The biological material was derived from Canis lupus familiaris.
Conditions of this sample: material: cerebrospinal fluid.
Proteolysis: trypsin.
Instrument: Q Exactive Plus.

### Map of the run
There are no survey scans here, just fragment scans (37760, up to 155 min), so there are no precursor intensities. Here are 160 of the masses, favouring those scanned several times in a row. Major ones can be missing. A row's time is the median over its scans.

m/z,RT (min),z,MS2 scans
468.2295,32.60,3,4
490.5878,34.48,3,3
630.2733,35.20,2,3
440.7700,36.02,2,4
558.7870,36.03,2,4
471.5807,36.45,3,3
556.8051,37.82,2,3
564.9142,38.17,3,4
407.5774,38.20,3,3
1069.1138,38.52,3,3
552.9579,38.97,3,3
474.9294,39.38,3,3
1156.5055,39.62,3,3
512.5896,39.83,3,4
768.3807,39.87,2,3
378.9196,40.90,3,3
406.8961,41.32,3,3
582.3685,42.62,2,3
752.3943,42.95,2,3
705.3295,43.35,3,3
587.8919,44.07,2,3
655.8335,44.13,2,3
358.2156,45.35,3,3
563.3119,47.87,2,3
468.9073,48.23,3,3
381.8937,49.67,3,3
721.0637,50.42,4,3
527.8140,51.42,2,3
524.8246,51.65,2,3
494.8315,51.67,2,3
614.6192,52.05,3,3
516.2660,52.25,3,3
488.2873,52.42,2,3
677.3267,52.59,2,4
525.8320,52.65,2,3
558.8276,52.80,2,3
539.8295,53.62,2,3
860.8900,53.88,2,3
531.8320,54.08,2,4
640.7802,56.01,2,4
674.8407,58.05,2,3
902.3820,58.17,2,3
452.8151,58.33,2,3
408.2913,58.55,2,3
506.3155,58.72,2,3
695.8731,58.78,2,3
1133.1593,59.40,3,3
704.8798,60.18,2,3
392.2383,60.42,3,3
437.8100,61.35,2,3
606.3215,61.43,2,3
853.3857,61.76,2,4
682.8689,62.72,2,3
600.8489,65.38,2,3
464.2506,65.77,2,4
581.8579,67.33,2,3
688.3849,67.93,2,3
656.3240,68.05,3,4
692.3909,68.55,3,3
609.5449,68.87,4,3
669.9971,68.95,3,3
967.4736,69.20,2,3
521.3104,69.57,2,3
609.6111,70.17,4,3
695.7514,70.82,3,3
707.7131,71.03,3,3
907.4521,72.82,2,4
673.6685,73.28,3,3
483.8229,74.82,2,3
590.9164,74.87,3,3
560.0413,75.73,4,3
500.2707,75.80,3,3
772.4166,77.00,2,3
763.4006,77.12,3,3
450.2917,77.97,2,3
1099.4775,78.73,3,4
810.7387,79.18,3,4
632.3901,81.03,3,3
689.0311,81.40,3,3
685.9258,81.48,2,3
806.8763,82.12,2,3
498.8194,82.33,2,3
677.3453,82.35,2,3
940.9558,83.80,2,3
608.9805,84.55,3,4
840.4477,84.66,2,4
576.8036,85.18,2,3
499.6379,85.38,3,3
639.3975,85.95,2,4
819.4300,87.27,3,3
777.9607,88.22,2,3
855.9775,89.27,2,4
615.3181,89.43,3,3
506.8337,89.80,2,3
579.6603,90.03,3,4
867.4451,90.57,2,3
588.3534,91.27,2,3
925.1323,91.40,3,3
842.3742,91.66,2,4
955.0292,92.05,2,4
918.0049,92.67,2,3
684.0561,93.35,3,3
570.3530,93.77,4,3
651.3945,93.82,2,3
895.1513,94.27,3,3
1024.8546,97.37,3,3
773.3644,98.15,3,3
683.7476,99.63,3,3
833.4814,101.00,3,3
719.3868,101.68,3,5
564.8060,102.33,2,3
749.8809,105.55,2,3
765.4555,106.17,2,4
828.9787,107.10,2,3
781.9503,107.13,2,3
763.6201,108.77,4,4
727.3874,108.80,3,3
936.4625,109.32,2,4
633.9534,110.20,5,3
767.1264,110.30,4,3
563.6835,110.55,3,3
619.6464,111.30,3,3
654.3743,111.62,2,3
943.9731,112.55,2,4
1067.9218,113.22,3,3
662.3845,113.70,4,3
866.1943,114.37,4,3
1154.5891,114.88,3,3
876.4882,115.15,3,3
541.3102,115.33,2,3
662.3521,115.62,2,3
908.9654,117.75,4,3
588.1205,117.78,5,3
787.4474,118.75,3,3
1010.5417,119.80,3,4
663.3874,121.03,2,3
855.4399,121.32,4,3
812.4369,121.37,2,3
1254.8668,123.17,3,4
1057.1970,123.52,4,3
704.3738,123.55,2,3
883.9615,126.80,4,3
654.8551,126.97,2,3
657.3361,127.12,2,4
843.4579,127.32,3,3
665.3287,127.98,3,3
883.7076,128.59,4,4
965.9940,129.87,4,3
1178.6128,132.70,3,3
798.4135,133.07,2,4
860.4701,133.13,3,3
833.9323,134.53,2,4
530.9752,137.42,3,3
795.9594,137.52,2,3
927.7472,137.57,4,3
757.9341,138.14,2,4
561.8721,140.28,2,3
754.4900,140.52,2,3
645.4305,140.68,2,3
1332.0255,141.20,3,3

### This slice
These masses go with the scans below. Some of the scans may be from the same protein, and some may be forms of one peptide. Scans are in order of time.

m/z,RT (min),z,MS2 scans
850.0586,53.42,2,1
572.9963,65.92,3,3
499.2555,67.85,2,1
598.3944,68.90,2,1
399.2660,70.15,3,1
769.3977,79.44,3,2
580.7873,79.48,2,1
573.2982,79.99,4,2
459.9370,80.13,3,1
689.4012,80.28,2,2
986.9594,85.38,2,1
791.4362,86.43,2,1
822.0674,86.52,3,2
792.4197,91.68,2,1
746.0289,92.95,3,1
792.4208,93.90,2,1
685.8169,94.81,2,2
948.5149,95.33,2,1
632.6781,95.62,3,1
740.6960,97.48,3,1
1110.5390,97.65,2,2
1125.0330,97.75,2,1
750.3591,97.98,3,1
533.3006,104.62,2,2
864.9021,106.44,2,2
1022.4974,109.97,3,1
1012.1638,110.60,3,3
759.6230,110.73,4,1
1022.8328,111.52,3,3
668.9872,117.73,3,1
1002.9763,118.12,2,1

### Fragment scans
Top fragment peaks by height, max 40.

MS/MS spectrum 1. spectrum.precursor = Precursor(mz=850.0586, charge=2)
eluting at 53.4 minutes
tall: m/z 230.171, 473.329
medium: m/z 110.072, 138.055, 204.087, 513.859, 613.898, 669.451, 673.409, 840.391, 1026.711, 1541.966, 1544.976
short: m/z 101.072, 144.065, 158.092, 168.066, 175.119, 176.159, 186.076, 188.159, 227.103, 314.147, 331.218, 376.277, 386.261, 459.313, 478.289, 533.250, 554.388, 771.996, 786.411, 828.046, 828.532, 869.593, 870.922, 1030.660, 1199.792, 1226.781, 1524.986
Interpreted peaks:
  376.277 y1
  473.329 y2
  669.451 y4
  1026.711 y5
  513.859 y5^2+
  459.313 b2
  673.409 b4
  1030.660 b5
  1226.781 b7
  613.898 b7^2+
  554.388 y3-18
  230.171 intact tag
Peptide call: TK[TMT6plex]VDK[TMT6plex]PVPK[TMT6plex]
Probability: 98%
From: a variant or close relative of Ig-like domain-containing protein (A0A8I3NT93)

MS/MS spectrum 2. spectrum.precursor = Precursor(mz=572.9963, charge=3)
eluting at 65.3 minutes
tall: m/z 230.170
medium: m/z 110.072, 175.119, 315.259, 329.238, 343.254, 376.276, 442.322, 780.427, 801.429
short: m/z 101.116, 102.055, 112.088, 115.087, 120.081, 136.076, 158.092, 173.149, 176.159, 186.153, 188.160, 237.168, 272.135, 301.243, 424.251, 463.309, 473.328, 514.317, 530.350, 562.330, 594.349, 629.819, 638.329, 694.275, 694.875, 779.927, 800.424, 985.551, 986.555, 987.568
Interpreted peaks:
  376.276 y1
  463.309 y2
  594.349 y3
  638.329 y9^2+
  694.875 y10^2+
  329.238 b1
  442.322 b2
  629.819 y9-17^2+
  301.243 a1
  102.055 immonium E
  112.088 immonium R-17
  230.170 intact tag
Peptide call: [TMT6plex]-VLPPSRDEMSK[TMT6plex]
Probability: 99%
From: a variant or close relative of Ig-like domain-containing protein (A0A8I3NT93)

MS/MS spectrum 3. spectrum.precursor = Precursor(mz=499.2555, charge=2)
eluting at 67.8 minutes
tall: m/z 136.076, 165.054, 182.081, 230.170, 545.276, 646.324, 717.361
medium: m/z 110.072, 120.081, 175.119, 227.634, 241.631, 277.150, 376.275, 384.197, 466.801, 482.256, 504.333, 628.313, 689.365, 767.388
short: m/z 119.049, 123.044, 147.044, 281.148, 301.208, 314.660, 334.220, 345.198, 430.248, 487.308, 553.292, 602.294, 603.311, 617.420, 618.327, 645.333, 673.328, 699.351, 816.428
Interpreted peaks:
  182.081 y1
  281.148 y2
  301.208 b1
  430.248 b2
  545.276 b3
  646.324 b4
  717.361 b5
  816.428 b6
  628.313 b4-18
  699.351 b5-18
  618.327 a4
  689.365 a5
  136.076 immonium Y
  230.170 intact tag
Peptide call: [TMT6plex]-AEDTAVY
Probability: 99%
From: a variant or close relative of Ig-like domain-containing protein (A0A8I3NT93)

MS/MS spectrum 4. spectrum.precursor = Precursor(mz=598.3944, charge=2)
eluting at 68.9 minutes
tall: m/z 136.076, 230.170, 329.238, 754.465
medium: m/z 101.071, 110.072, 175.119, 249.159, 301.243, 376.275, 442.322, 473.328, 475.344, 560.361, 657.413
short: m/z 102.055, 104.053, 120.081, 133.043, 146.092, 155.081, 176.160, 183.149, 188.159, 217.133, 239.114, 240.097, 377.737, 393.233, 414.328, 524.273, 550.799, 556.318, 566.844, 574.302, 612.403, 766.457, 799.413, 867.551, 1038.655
Interpreted peaks:
  376.275 y1
  473.328 y2
  560.361 y3
  657.413 y4
  754.465 y5
  377.737 y5^2+
  867.551 y6
  329.238 b1
  442.322 b2
  301.243 a1
  414.328 a2
  230.170 intact tag
Peptide call: [TMT6plex]-VLPPSPK[TMT6plex]
Probability: 99%
From: a variant or close relative of Ig-like domain-containing protein (A0A8I3NT93)

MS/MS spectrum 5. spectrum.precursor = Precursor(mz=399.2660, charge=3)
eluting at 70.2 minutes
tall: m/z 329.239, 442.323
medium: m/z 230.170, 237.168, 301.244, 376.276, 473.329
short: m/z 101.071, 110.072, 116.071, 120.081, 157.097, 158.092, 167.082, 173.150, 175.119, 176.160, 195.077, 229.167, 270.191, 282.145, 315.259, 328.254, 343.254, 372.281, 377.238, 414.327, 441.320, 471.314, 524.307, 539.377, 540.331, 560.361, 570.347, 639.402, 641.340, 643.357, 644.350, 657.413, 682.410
The same neutral mass as scan 4, in a different charge state. Recurring here: that scan's b1, b2, y1, y2, y3 and y4.
Interpreted peaks:
  376.276 y1
  473.329 y2
  237.168 y2^2+
  560.361 y3
  657.413 y4
  329.239 b1
  442.323 b2
  539.377 b3
  639.402 y4-18
  301.244 a1
  414.327 a2
  282.145 internal-PPS
  230.170 intact tag
Peptide call: [TMT6plex]-VLPPSPK[TMT6plex]
Probability: 99%
From: a variant or close relative of Ig-like domain-containing protein (A0A8I3NT93)

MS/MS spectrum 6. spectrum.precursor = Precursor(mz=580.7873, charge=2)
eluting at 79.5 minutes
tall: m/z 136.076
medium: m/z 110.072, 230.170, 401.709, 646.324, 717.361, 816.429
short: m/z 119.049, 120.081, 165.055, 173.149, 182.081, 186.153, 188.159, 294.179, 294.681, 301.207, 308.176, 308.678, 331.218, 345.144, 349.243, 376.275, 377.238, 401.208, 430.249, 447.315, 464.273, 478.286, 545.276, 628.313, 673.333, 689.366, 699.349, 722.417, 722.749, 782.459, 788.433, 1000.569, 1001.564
Compared with scan 3, this peptide measures about 163.06 Da heavier. The peaks in common include that scan's b1, b2, b3, b4, b5, b6 and y1.
Interpreted peaks:
  182.081 y1
  345.144 y2
  301.207 b1
  430.249 b2
  545.276 b3
  646.324 b4
  717.361 b5
  816.429 b6
  628.313 b4-18
  699.349 b5-18
  689.366 a5
  788.433 a6
  136.076 immonium Y
  230.170 intact tag
Peptide call: [TMT6plex]-AEDTAVYY
Probability: 99%
From: a variant or close relative of Ig-like domain-containing protein (A0A8I3NT93)

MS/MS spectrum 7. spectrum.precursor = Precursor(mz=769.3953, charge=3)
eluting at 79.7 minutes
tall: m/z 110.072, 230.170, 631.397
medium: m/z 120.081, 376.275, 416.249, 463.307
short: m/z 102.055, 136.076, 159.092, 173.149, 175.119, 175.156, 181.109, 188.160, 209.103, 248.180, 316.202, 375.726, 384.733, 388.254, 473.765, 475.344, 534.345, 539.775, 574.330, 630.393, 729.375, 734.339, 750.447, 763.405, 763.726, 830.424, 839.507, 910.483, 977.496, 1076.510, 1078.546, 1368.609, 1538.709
Interpreted peaks: -
Peptide call: no reliable match

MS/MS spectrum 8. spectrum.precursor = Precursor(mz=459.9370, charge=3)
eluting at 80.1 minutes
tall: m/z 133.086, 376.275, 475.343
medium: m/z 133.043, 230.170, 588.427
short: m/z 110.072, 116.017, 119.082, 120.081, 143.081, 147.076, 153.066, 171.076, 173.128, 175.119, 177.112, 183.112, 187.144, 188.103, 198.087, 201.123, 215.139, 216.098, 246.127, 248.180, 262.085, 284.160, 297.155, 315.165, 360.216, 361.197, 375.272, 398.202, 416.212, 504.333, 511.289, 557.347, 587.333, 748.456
Interpreted peaks:
  376.275 y1
  475.343 y2
  588.427 y3
  748.456 y4
  216.098 b2
  315.165 b3
  416.212 b4
  198.087 b2-18
  297.155 b3-18
  398.202 b4-18
  511.289 b5-18
  188.103 a2
  173.128 internal-TV-28
  183.112 internal-TV-18
  187.144 internal-TL-28
  201.123 internal-TV
  215.139 internal-TL
  262.085 internal-TC[Carbamidomethyl]
  133.043 immonium C(cam)
  230.170 intact tag
Peptide call: NTVTLTC[Carbamidomethyl]LVK[TMT6plex]
Probability: 99%
From: a variant or close relative of Ig-like domain-containing protein (A0A8I3NT93)

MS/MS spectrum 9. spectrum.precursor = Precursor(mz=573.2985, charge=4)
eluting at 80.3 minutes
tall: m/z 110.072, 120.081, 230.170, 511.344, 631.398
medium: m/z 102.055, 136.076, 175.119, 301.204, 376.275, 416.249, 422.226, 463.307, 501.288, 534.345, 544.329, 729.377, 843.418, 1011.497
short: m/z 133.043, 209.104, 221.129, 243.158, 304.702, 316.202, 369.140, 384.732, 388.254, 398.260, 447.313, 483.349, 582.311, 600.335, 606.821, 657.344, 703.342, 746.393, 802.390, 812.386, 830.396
Interpreted peaks:
  376.275 y1
  463.307 y2
  534.345 y3
  631.398 y4
  316.202 y4^2+
  384.732 y5^2+
  606.821 y9^2+
  657.344 y10^2+
  416.249 b1
  600.335 b3
  729.377 b4
  830.396 b12^2+
  388.254 a1
  209.104 internal-AH
  102.055 immonium E
  110.072 immonium H
  120.081 immonium F
  133.043 immonium C(cam)
  230.170 intact tag
Peptide call: [TMT6plex]-WPSETFTC[Carbamidomethyl]NVAHPASK[TMT6plex]
Probability: 99%
From: Ig-like domain-containing protein (A0A8I3NT93)

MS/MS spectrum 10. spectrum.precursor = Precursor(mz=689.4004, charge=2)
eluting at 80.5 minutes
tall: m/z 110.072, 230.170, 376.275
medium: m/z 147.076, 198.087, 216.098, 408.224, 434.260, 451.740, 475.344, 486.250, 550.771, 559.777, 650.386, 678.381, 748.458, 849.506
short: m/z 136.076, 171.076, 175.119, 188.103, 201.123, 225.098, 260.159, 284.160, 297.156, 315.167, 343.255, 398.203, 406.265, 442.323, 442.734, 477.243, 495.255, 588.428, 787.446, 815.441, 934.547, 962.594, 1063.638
Same neutral mass as scan 8, at another charge and at about the same time. Recurring here: scan 8's b2, b3, y1, y2, y3 and y4.
Interpreted peaks:
  376.275 y1
  475.344 y2
  588.428 y3
  748.458 y4
  849.506 y5
  962.594 y6
  1063.638 y7
  216.098 b2
  315.167 b3
  198.087 b2-18
  297.156 b3-18
  398.203 b4-18
  188.103 a2
  230.170 intact tag
Peptide call: NTVTLTC[Carbamidomethyl]LVK[TMT6plex]
Probability: 99%
From: a variant or close relative of Ig-like domain-containing protein (A0A8I3NT93)

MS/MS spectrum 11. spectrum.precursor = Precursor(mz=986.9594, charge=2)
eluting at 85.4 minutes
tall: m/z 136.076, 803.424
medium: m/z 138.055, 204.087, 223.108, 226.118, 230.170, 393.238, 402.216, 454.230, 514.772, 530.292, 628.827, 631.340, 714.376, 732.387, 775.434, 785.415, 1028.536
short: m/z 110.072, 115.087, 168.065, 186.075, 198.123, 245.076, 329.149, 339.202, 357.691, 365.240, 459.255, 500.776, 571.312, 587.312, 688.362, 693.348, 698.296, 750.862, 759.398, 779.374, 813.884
Interpreted peaks:
  329.149 y2
  393.238 b1
  530.292 b2
  631.340 b3
  732.387 b4
  803.424 b5
  1028.536 b7
  514.772 b7^2+
  571.312 b8^2+
  628.827 b9^2+
  693.348 b10^2+
  750.862 b11^2+
  779.374 b12^2+
  714.376 b4-18
  785.415 b5-18
  813.884 b13-18^2+
  365.240 a1
  775.434 a5
  198.123 internal-PQ-28
  226.118 internal-PQ
  245.076 internal-DE
  339.202 internal-PQL
  454.230 internal-PQLD
  698.296 internal-PQLDED
  110.072 immonium H
  136.076 immonium Y
  230.170 intact tag
Peptide call: [TMT6plex]-YHTTAPQLDEDGSYF
Probability: 99%
From: a variant or close relative of Ig-like domain-containing protein (A0A8I3NT93)

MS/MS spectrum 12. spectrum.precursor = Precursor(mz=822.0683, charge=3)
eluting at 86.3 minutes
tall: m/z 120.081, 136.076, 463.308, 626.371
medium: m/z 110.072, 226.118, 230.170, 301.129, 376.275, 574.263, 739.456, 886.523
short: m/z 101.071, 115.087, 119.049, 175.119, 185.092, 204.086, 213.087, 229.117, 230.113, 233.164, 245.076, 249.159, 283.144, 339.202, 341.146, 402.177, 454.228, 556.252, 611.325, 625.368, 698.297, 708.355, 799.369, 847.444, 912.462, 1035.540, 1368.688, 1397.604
Interpreted peaks:
  376.275 y1
  463.308 y2
  626.371 y3
  739.456 y4
  886.523 y5
  301.129 b2
  402.177 b3
  574.263 b5
  799.369 b7
  912.462 b8
  556.252 b5-18
  1397.604 b13-18
  226.118 internal-PQ
  229.117 internal-LD
  245.076 internal-DE
  339.202 internal-PQL
  454.228 internal-PQLD
  698.297 internal-PQLDED
  101.071 immonium Q
  110.072 immonium H
  120.081 immonium F
  136.076 immonium Y
  230.170 intact tag
Peptide call: YHTTAPQLDEDGSYFLYSK[TMT6plex]
Probability: 99%
From: a variant or close relative of Ig-like domain-containing protein (A0A8I3NT93)

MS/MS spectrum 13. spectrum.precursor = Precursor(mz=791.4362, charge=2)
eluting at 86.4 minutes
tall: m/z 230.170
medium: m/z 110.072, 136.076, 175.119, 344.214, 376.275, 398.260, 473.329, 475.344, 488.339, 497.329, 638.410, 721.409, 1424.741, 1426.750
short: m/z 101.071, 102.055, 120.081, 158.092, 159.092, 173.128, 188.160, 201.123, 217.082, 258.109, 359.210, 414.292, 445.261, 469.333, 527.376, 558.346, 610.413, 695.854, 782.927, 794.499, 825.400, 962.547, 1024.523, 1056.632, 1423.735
Interpreted peaks:
  175.119 y1
  1024.523 y8
  344.214 b1
  445.261 b2
  558.346 b3
  721.409 b4
  962.547 b6
  158.092 y1-17
  782.927 parent-17^2+
  101.071 immonium Q
  136.076 immonium Y
  230.170 intact tag
Peptide call: [TMT6plex]-NTLYLQMNSLR
Probability: 99%
From: Ig-like domain-containing protein (A0A8I3NT93)

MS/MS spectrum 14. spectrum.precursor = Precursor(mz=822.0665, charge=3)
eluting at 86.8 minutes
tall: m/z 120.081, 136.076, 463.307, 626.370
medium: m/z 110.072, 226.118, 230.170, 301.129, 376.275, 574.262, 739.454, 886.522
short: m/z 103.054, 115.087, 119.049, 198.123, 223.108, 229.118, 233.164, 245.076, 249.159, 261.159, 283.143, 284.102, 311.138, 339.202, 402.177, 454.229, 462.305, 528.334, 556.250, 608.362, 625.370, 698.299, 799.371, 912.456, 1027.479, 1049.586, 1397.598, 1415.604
The same precursor as scan 12. Shared peaks include that scan's b5, b7, b8, y1, y2, y3, y4 and y5.
Interpreted peaks:
  376.275 y1
  463.307 y2
  626.370 y3
  739.454 y4
  886.522 y5
  1049.586 y6
  301.129 b2
  402.177 b3
  574.262 b5
  799.371 b7
  912.456 b8
  1027.479 b9
  1415.604 b13
  608.362 y3-18
  556.250 b5-18
  1397.598 b13-18
  198.123 internal-PQ-28
  226.118 internal-PQ
  229.118 internal-LD
  233.164 internal-FL-28
  245.076 internal-DE
  261.159 internal-FL
  283.143 internal-YF-28
  311.138 internal-YF
  339.202 internal-PQL
  454.229 internal-PQLD
  698.299 internal-PQLDED
  110.072 immonium H
  120.081 immonium F
  136.076 immonium Y
  230.170 intact tag
Peptide call: YHTTAPQLDEDGSYFLYSK[TMT6plex]
Probability: 99%
From: a variant or close relative of Ig-like domain-containing protein (A0A8I3NT93)

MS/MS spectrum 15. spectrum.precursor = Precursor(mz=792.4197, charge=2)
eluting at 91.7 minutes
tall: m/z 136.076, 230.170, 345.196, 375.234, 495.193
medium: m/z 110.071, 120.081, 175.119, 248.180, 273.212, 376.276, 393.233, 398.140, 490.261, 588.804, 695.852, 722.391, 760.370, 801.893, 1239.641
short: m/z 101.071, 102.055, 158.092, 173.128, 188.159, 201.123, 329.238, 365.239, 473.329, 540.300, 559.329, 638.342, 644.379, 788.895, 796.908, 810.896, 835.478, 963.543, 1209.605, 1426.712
Interpreted peaks:
  175.119 y1
  375.234 y3
  490.261 y4
  1239.641 y10
  345.196 b1
  559.329 b3
  722.391 b4
  835.478 b5
  963.543 b6
  1209.605 b8
  158.092 y1-17
  101.071 immonium Q
  136.076 immonium Y
  230.170 intact tag
Peptide call: [TMT6plex]-N[Deamidated]TLYLQMN[Deamidated]SLR
Probability: 99%
From: Ig-like domain-containing protein (A0A8I3NT93)

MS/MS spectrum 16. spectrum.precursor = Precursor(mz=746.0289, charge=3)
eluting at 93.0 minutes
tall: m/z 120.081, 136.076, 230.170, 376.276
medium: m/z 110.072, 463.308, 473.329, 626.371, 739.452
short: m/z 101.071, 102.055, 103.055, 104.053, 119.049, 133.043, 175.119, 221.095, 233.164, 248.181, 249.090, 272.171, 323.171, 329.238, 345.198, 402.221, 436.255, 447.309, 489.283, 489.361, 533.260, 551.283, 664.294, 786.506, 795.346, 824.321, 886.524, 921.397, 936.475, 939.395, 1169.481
Interpreted peaks:
  376.276 y1
  463.308 y2
  626.371 y3
  739.452 y4
  886.524 y5
  249.090 b2
  1169.481 b11-18
  221.095 a2
  323.171 internal-PPQ
  436.255 internal-PPQL
  551.283 internal-PPQLD
  101.071 immonium Q
  102.055 immonium E
  104.053 immonium M
  120.081 immonium F
  136.076 immonium Y
  230.170 intact tag
Peptide call: M[Oxidation]TPPQLDEDGSYFLYSK[TMT6plex]
Probability: 80%
From: a variant or close relative of Ig-like domain-containing protein (A0A8I3NT93), if the peptide is right

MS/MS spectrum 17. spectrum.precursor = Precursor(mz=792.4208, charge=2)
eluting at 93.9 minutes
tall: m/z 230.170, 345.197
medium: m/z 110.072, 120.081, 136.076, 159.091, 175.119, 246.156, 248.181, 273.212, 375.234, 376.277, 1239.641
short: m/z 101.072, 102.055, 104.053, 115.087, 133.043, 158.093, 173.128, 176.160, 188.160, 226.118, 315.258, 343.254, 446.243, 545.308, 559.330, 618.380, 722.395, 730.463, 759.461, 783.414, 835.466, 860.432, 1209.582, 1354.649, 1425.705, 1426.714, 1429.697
Same precursor as scan 15, but 2 min later. The peaks in common include that scan's b1, b3, b4, b5, b8, y1, y3 and y10.
Interpreted peaks:
  175.119 y1
  375.234 y3
  1239.641 y10
  345.197 b1
  446.243 b2
  559.330 b3
  722.395 b4
  835.466 b5
  1209.582 b8
  158.093 y1-17
  783.414 parent-18^2+
  101.072 immonium Q
  104.053 immonium M
  136.076 immonium Y
  230.170 intact tag
Peptide call: [TMT6plex]-N[Deamidated]TLYLQMN[Deamidated]SLR
Probability: 95%
Close rivals: [TMT6plex]-N[Deamidated]TLYLQ[Deamidated]MNSLR (prob. 5%)
The fragments leave the site open.
From: Ig-like domain-containing protein (A0A8I3NT93)

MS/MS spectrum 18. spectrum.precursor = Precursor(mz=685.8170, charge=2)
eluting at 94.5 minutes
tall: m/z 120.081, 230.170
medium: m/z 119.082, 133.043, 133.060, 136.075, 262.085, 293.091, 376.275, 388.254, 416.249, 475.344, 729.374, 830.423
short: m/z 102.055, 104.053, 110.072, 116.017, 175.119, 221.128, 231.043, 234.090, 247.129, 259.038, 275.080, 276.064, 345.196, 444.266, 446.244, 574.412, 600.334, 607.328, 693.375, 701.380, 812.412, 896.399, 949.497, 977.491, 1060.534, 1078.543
Relative to scan 9, this peptide measures about 919.55 Da lighter. Shared peaks include scan 9's b1, b3 and b4.
Interpreted peaks:
  133.060 y1
  293.091 y2
  416.249 b1
  600.334 b3
  729.374 b4
  830.423 b5
  977.491 b6
  1078.543 b7
  275.080 y2-18
  276.064 y2-17
  812.412 b5-18
  1060.534 b7-18
  388.254 a1
  701.380 a4
  949.497 a6
  234.090 internal-TC[Carbamidomethyl]-28
  262.085 internal-TC[Carbamidomethyl]
  102.055 immonium E
  120.081 immonium F
  133.043 immonium C(cam)
  230.170 intact tag
Peptide call: [TMT6plex]-WPSETFTC[Carbamidomethyl]N
Probability: 99%
From: Ig-like domain-containing protein (A0A8I3NT93)

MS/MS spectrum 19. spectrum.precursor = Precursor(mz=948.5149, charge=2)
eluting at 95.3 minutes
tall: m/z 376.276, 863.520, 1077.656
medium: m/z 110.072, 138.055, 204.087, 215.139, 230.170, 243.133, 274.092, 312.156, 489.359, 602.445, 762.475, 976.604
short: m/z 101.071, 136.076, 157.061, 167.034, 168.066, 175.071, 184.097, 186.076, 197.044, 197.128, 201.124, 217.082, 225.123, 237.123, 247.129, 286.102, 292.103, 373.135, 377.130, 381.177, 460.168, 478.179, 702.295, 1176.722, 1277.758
Interpreted peaks:
  376.276 y1
  489.359 y2
  602.445 y3
  762.475 y4
  863.520 y5
  976.604 y6
  1077.656 y7
  1176.722 y8
  1277.758 y9
  243.133 b2
  225.123 b2-18
  312.156 b3-18
  702.295 b7-18
  215.139 a2
  157.061 internal-SS-18
  175.071 internal-SS
  201.124 internal-LS
  217.082 internal-DT
  377.130 internal-SSSD
  230.170 intact tag
Peptide call: ELSSSDTVTLTC[Carbamidomethyl]LIK[TMT6plex]
Probability: 99%
From: a variant or close relative of Ig-like domain-containing protein (A0A8I3NT93)

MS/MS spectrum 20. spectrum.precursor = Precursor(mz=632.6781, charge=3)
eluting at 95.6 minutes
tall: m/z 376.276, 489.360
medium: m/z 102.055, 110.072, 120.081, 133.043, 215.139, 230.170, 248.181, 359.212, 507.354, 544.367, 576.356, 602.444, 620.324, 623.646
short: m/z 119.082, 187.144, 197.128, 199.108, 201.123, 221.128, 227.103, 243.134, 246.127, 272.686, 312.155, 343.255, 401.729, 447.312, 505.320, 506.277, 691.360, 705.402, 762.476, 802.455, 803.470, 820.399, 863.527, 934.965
Same neutral mass as scan 19, at another charge and at about the same time. Recurring here: scan 19's b2, y1, y2, y3, y4 and y5.
Interpreted peaks:
  376.276 y1
  489.360 y2
  602.444 y3
  762.476 y4
  863.527 y5
  243.134 b2
  312.155 b3-18
  102.055 a1
  215.139 a2
  133.043 immonium C(cam)
  230.170 intact tag
Peptide call: ELSSSDTVTLTC[Carbamidomethyl]LIK[TMT6plex]
Probability: 90%
From: a variant or close relative of Ig-like domain-containing protein (A0A8I3NT93)

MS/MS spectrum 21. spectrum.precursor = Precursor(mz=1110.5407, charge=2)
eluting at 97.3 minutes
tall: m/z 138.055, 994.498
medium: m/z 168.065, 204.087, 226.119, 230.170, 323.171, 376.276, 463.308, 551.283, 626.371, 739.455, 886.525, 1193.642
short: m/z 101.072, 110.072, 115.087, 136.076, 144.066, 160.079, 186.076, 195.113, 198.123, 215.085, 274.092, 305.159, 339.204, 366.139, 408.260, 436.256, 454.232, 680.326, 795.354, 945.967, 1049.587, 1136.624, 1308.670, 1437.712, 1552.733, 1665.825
Interpreted peaks:
  376.276 y1
  463.308 y2
  626.371 y3
  739.455 y4
  886.525 y5
  1049.587 y6
  1136.624 y7
  1193.642 y8
  1308.670 y9
  1437.712 y10
  1552.733 y11
  1665.825 y12
  945.967 y14^2+
  994.498 y15^2+
  215.085 b2-18
  195.113 internal-PP
  198.123 internal-PQ-28
  226.119 internal-PQ
  323.171 internal-PPQ
  339.204 internal-PQL
  436.256 internal-PPQL
  454.232 internal-PQLD
  551.283 internal-PPQLD
  680.326 internal-PPQLDE
  101.072 immonium Q
  136.076 immonium Y
  230.170 intact tag
Peptide call: MTPPQLDEDGSYFLYSK[TMT6plex]
Probability: 99%
From: a variant or close relative of Ig-like domain-containing protein (A0A8I3NT93)

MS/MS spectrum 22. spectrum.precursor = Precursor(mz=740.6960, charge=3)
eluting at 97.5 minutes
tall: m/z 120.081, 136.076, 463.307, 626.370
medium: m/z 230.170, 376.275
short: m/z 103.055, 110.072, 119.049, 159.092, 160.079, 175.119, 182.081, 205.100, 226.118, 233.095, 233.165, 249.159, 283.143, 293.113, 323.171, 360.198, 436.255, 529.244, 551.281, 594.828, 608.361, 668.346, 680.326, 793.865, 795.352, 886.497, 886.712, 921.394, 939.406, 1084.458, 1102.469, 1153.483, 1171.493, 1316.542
The same neutral mass as scan 21, at another charge and at about the same time. Recurring here: scan 21's y1, y2 and y3.
Interpreted peaks:
  376.275 y1
  463.307 y2
  626.370 y3
  233.095 b2
  668.346 b6
  1084.458 b10
  1171.493 b11
  608.361 y3-18
  1153.483 b11-18
  1316.542 b12-18
  205.100 a2
  226.118 internal-PQ
  323.171 internal-PPQ
  436.255 internal-PPQL
  551.281 internal-PPQLD
  680.326 internal-PPQLDE
  120.081 immonium F
  136.076 immonium Y
  230.170 intact tag
Peptide call: MTPPQLDEDGSYFLYSK[TMT6plex]
Probability: 90%
From: a variant or close relative of Ig-like domain-containing protein (A0A8I3NT93)

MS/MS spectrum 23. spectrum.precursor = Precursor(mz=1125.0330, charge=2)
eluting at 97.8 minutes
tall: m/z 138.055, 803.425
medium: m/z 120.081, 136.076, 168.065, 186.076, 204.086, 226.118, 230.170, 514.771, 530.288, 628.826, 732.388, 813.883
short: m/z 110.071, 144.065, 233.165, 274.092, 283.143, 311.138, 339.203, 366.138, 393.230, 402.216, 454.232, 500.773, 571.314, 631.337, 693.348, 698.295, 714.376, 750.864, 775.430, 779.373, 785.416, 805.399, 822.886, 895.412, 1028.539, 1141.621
Compared with scan 11, the neutral mass is about 276.15 Da heavier. The peaks in common include scan 11's b4, b5, b7, b8^2+, b9^2+, b10^2+, b11^2+ and b12^2+.
Interpreted peaks:
  393.230 b1
  530.288 b2
  631.337 b3
  732.388 b4
  803.425 b5
  1028.539 b7
  1141.621 b8
  571.314 b8^2+
  628.826 b9^2+
  693.348 b10^2+
  750.864 b11^2+
  779.373 b12^2+
  822.886 b13^2+
  714.376 b4-18
  785.416 b5-18
  813.883 b13-18^2+
  895.412 b14-18^2+
  775.430 a5
  226.118 internal-PQ
  283.143 internal-YF-28
  311.138 internal-YF
  339.203 internal-PQL
  454.232 internal-PQLD
  698.295 internal-PQLDED
  110.071 immonium H
  120.081 immonium F
  136.076 immonium Y
  230.170 intact tag
Peptide call: [TMT6plex]-YHTTAPQLDEDGSYFLY
Probability: 99%
From: a variant or close relative of Ig-like domain-containing protein (A0A8I3NT93)

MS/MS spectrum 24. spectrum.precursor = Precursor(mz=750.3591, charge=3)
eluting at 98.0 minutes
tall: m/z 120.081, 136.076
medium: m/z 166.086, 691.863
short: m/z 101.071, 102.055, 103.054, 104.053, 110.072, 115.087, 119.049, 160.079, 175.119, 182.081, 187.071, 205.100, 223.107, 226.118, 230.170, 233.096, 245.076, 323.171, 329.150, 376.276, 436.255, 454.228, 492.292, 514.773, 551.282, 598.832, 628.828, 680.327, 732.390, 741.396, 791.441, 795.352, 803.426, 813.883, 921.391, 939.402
The same neutral mass as scan 23, at another charge and at about the same time. Recurring here: scan 23's b4, b5 and b9^2+.
Interpreted peaks:
  182.081 y1
  732.390 b4
  803.426 b5
  514.773 b7^2+
  628.828 b9^2+
  813.883 b13-18^2+
  226.118 internal-PQ
  245.076 internal-DE
  454.228 internal-PQLD
  101.071 immonium Q
  102.055 immonium E
  110.072 immonium H
  120.081 immonium F
  136.076 immonium Y
  230.170 intact tag
Peptide call: [TMT6plex]-YHTTAPQLDEDGSYFLY
Probability: 60%
From: a variant or close relative of Ig-like domain-containing protein (A0A8I3NT93), if the peptide is right

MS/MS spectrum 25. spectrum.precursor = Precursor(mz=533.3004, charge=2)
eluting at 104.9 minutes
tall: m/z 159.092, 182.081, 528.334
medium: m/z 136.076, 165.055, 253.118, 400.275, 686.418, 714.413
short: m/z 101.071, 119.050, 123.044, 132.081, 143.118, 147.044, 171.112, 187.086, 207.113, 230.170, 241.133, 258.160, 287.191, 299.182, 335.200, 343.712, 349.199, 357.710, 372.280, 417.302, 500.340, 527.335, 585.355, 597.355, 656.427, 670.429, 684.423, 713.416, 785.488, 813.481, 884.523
Interpreted peaks:
  182.081 y1
  253.118 y2
  287.191 b1
  400.275 b2
  528.334 b3
  714.413 b4
  813.481 b5
  884.523 b6
  372.280 a2
  500.340 a3
  686.418 a4
  785.488 a5
  143.118 internal-VA-28
  171.112 internal-VA
  101.071 immonium Q
  136.076 immonium Y
  159.092 immonium W
  230.170 intact tag
Peptide call: [TMT6plex]-GLQWVAY
Probability: 99%
From: Ig-like domain-containing protein (A0A8I3NT93)

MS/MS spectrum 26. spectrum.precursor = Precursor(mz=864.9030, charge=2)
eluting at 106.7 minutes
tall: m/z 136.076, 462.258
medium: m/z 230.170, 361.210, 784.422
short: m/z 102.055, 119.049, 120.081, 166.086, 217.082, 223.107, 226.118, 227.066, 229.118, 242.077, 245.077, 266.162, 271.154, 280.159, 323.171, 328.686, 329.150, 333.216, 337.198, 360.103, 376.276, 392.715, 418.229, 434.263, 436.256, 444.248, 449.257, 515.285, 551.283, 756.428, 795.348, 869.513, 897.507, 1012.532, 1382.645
Interpreted peaks:
  166.086 y1
  329.150 y2
  361.210 b1
  462.258 b2
  784.422 b5
  897.507 b6
  1012.532 b7
  444.248 b2-18
  1382.645 b11-18
  333.216 a1
  434.263 a2
  756.428 a5
  869.513 a6
  217.082 internal-DE-28
  226.118 internal-PQ
  227.066 internal-DE-18
  229.118 internal-LD
  245.077 internal-DE
  323.171 internal-PPQ
  360.103 internal-DED
  436.256 internal-PPQL
  551.283 internal-PPQLD
  102.055 immonium E
  120.081 immonium F
  136.076 immonium Y
  230.170 intact tag
Peptide call: [TMT6plex]-MTPPQLDEDGSYF
Probability: 99%
From: a variant or close relative of Ig-like domain-containing protein (A0A8I3NT93)

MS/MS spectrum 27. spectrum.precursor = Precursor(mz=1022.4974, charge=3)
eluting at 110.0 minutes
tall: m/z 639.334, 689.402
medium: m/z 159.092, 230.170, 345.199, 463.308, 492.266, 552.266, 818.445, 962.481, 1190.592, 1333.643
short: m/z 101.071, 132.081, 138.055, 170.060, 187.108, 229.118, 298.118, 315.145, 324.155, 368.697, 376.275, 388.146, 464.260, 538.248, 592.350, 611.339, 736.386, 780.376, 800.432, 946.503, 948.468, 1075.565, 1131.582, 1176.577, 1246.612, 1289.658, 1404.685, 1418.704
Interpreted peaks:
  376.275 y1
  463.308 y2
  592.350 y3
  689.402 y4
  818.445 y5
  946.503 y6
  1131.582 y8
  1246.612 y9
  1333.643 y10
  345.199 b1
  492.266 b2
  639.334 b3
  736.386 b4
  962.481 b6
  1075.565 b7
  1190.592 b8
  1289.658 b9
  1418.704 b10
  800.432 y5-18
  611.339 a3
  229.118 internal-ID
  315.145 internal-WQ
  324.155 internal-PPE
  388.146 internal-QSN[Deamidated]G
  552.266 internal-PPEID
  101.071 immonium Q
  159.092 immonium W
  230.170 intact tag
Peptide call: [TMT6plex]-DFFPPEIDVEWQSN[Deamidated]GQQEPESK[TMT6plex]
Probability: 99%
From: a variant or close relative of Ig-like domain-containing protein (A0A8I3NT93)

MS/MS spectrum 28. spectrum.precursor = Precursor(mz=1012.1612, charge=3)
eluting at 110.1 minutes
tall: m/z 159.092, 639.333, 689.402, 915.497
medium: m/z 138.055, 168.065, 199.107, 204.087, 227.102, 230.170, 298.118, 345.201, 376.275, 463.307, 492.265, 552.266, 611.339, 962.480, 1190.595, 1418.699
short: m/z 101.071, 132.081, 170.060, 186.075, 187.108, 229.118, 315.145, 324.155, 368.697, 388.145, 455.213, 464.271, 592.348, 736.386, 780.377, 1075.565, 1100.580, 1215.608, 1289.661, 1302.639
Interpreted peaks:
  376.275 y1
  463.307 y2
  592.348 y3
  689.402 y4
  915.497 y6
  1100.580 y8
  1215.608 y9
  1302.639 y10
  492.265 b2
  639.333 b3
  736.386 b4
  962.480 b6
  1075.565 b7
  1190.595 b8
  1289.661 b9
  1418.699 b10
  464.271 a2
  611.339 a3
  199.107 internal-PE-28
  227.102 internal-PE
  229.118 internal-ID
  315.145 internal-WQ
  324.155 internal-PPE
  388.145 internal-QSN[Deamidated]G
  455.213 internal-PEID
  552.266 internal-PPEID
  101.071 immonium Q
  159.092 immonium W
  230.170 intact tag
Peptide call: [TMT6plex]-DFFPPEIDVEWQSN[Deamidated]GQPEPESK[TMT6plex]
Probability: 98%
From: a variant or close relative of Ig-like domain-containing protein (A0A8I3NT93)

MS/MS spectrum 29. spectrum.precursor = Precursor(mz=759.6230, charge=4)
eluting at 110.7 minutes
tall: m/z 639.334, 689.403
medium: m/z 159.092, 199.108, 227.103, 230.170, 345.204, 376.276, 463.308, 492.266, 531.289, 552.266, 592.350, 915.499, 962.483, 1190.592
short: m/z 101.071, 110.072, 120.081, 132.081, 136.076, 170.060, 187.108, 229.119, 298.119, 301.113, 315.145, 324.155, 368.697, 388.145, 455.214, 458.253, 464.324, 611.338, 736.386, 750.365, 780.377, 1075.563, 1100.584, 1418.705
Interpreted peaks:
  376.276 y1
  463.308 y2
  592.350 y3
  689.403 y4
  345.204 y4^2+
  915.499 y6
  458.253 y6^2+
  1100.584 y8
  492.266 b2
  639.334 b3
  736.386 b4
  962.483 b6
  1075.563 b7
  1190.592 b8
  1418.705 b10
  611.338 a3
  199.108 internal-PE-28
  227.103 internal-PE
  229.119 internal-ID
  301.113 internal-N[Deamidated]GQ
  315.145 internal-WQ
  324.155 internal-PPE
  388.145 internal-QSN[Deamidated]G
  455.214 internal-PEID
  552.266 internal-PPEID
  101.071 immonium Q
  120.081 immonium F
  159.092 immonium W
  230.170 intact tag
Peptide call: [TMT6plex]-DFFPPEIDVEWQSN[Deamidated]GQPEPESK[TMT6plex] with an M+1 precursor
Probability: 85%
From: a variant or close relative of Ig-like domain-containing protein (A0A8I3NT93)

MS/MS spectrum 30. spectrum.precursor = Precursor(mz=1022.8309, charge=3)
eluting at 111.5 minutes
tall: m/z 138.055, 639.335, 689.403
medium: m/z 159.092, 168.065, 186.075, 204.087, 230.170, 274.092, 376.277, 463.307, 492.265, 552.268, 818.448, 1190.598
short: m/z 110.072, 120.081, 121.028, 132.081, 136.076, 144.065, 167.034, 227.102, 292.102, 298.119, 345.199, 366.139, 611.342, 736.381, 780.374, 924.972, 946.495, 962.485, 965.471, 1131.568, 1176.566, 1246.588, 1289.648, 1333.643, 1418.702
Interpreted peaks:
  376.277 y1
  463.307 y2
  689.403 y4
  818.448 y5
  946.495 y6
  1131.568 y8
  1246.588 y9
  1333.643 y10
  345.199 b1
  492.265 b2
  639.335 b3
  736.381 b4
  962.485 b6
  1190.598 b8
  1289.648 b9
  1418.702 b10
  611.342 a3
  227.102 internal-PE
  552.268 internal-PPEID
  120.081 immonium F
  159.092 immonium W
  230.170 intact tag
Peptide call: [TMT6plex]-DFFPPEIDVEWQSN[Deamidated]GQQEPESK[TMT6plex] with an M+1 precursor
Probability: 90%
From: a variant or close relative of Ig-like domain-containing protein (A0A8I3NT93)

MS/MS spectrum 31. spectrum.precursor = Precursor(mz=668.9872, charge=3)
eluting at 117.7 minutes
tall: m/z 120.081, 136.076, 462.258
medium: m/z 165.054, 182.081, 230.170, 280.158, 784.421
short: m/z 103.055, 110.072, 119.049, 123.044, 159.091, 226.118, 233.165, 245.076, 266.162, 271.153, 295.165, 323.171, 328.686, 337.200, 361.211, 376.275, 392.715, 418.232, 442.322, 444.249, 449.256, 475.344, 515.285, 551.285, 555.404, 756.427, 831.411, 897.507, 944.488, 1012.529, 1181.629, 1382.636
Against scan 26, this peptide measures about 276.15 Da heavier. Shared peaks include scan 26's b1, b2, b5, b6 and b7.
Interpreted peaks:
  182.081 y1
  295.165 y2
  361.211 b1
  462.258 b2
  784.421 b5
  897.507 b6
  1012.529 b7
  444.249 b2-18
  1382.636 b11-18
  756.427 a5
  226.118 internal-PQ
  245.076 internal-DE
  323.171 internal-PPQ
  551.285 internal-PPQLD
  120.081 immonium F
  136.076 immonium Y
  230.170 intact tag
Peptide call: [TMT6plex]-MTPPQLDEDGSYFLY
Probability: 99%
From: a variant or close relative of Ig-like domain-containing protein (A0A8I3NT93)

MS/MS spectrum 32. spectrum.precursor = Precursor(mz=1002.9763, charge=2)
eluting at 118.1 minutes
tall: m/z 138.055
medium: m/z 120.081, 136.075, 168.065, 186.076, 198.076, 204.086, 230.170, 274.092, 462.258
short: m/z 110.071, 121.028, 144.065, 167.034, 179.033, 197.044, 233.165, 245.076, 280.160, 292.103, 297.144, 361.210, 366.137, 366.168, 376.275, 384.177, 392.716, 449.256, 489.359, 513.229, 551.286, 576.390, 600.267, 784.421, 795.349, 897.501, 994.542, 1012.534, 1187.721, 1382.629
The same neutral mass as scan 31, in a different charge state and at about the same time. Recurring here: that scan's b1, b2, b5, b6 and b7.
Interpreted peaks:
  361.210 b1
  462.258 b2
  784.421 b5
  897.501 b6
  1012.534 b7
  551.286 internal-PPQLD
  120.081 immonium F
  136.075 immonium Y
  230.170 intact tag
Peptide call: [TMT6plex]-MTPPQLDEDGSYFLY
Probability: 85%
From: a variant or close relative of Ig-like domain-containing protein (A0A8I3NT93)

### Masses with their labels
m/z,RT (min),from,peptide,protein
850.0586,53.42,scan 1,TK[TMT6plex]VDK[TMT6plex]PVPK[TMT6plex],a variant or close relative of Ig-like domain-containing protein (A0A8I3NT93)
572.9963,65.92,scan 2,[TMT6plex]-VLPPSRDEMSK[TMT6plex],a variant or close relative of Ig-like domain-containing protein (A0A8I3NT93)
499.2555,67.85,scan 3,[TMT6plex]-AEDTAVY,a variant or close relative of Ig-like domain-containing protein (A0A8I3NT93)
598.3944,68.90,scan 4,[TMT6plex]-VLPPSPK[TMT6plex],a variant or close relative of Ig-like domain-containing protein (A0A8I3NT93)
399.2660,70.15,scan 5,[TMT6plex]-VLPPSPK[TMT6plex],a variant or close relative of Ig-like domain-containing protein (A0A8I3NT93)
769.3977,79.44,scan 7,unknown,-
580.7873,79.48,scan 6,[TMT6plex]-AEDTAVYY,a variant or close relative of Ig-like domain-containing protein (A0A8I3NT93)
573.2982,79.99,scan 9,[TMT6plex]-WPSETFTC[Carbamidomethyl]NVAHPASK[TMT6plex],Ig-like domain-containing protein (A0A8I3NT93)
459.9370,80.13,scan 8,NTVTLTC[Carbamidomethyl]LVK[TMT6plex],a variant or close relative of Ig-like domain-containing protein (A0A8I3NT93)
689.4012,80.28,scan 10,NTVTLTC[Carbamidomethyl]LVK[TMT6plex],a variant or close relative of Ig-like domain-containing protein (A0A8I3NT93)
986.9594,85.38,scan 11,[TMT6plex]-YHTTAPQLDEDGSYF,a variant or close relative of Ig-like domain-containing protein (A0A8I3NT93)
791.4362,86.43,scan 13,[TMT6plex]-NTLYLQMNSLR,Ig-like domain-containing protein (A0A8I3NT93)
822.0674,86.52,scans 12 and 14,YHTTAPQLDEDGSYFLYSK[TMT6plex],a variant or close relative of Ig-like domain-containing protein (A0A8I3NT93)
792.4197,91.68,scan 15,[TMT6plex]-N[Deamidated]TLYLQMN[Deamidated]SLR,Ig-like domain-containing protein (A0A8I3NT93)
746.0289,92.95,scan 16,M[Oxidation]TPPQLDEDGSYFLYSK[TMT6plex] (uncertain),"a variant or close relative of Ig-like domain-containing protein (A0A8I3NT93), if the peptide is right"
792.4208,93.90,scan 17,[TMT6plex]-N[Deamidated]TLYLQMN[Deamidated]SLR (site uncertain),Ig-like domain-containing protein (A0A8I3NT93)
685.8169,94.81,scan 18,[TMT6plex]-WPSETFTC[Carbamidomethyl]N,Ig-like domain-containing protein (A0A8I3NT93)
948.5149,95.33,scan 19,ELSSSDTVTLTC[Carbamidomethyl]LIK[TMT6plex],a variant or close relative of Ig-like domain-containing protein (A0A8I3NT93)
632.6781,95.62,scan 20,ELSSSDTVTLTC[Carbamidomethyl]LIK[TMT6plex],a variant or close relative of Ig-like domain-containing protein (A0A8I3NT93)
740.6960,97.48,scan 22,MTPPQLDEDGSYFLYSK[TMT6plex],a variant or close relative of Ig-like domain-containing protein (A0A8I3NT93)
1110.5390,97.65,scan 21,MTPPQLDEDGSYFLYSK[TMT6plex],a variant or close relative of Ig-like domain-containing protein (A0A8I3NT93)
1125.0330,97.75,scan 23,[TMT6plex]-YHTTAPQLDEDGSYFLY,a variant or close relative of Ig-like domain-containing protein (A0A8I3NT93)
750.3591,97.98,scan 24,[TMT6plex]-YHTTAPQLDEDGSYFLY (uncertain),"a variant or close relative of Ig-like domain-containing protein (A0A8I3NT93), if the peptide is right"
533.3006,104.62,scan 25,[TMT6plex]-GLQWVAY,Ig-like domain-containing protein (A0A8I3NT93)
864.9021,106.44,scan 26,[TMT6plex]-MTPPQLDEDGSYF,a variant or close relative of Ig-like domain-containing protein (A0A8I3NT93)
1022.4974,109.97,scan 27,[TMT6plex]-DFFPPEIDVEWQSN[Deamidated]GQQEPESK[TMT6plex],a variant or close relative of Ig-like domain-containing protein (A0A8I3NT93)
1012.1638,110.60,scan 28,[TMT6plex]-DFFPPEIDVEWQSN[Deamidated]GQPEPESK[TMT6plex],a variant or close relative of Ig-like domain-containing protein (A0A8I3NT93)
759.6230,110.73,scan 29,[TMT6plex]-DFFPPEIDVEWQSN[Deamidated]GQPEPESK[TMT6plex] with an M+1 precursor,a variant or close relative of Ig-like domain-containing protein (A0A8I3NT93)
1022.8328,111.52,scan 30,[TMT6plex]-DFFPPEIDVEWQSN[Deamidated]GQQEPESK[TMT6plex] with an M+1 precursor,a variant or close relative of Ig-like domain-containing protein (A0A8I3NT93)
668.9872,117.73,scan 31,[TMT6plex]-MTPPQLDEDGSYFLY,a variant or close relative of Ig-like domain-containing protein (A0A8I3NT93)
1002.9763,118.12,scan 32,[TMT6plex]-MTPPQLDEDGSYFLY,a variant or close relative of Ig-like domain-containing protein (A0A8I3NT93)

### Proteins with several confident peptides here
- Scans 1, 2, 3, 4, 5, 6, 8, 9, 10, 11, 12, 13, 14, 15, 17, 18, 19, 20, 21, 22, 23, 25, 26, 27, 28, 29, 30, 31 and 32: 19 peptides of Ig-like domain-containing protein (A0A8I3NT93) or of its close relatives. Scans 16 and 24 may belong here too.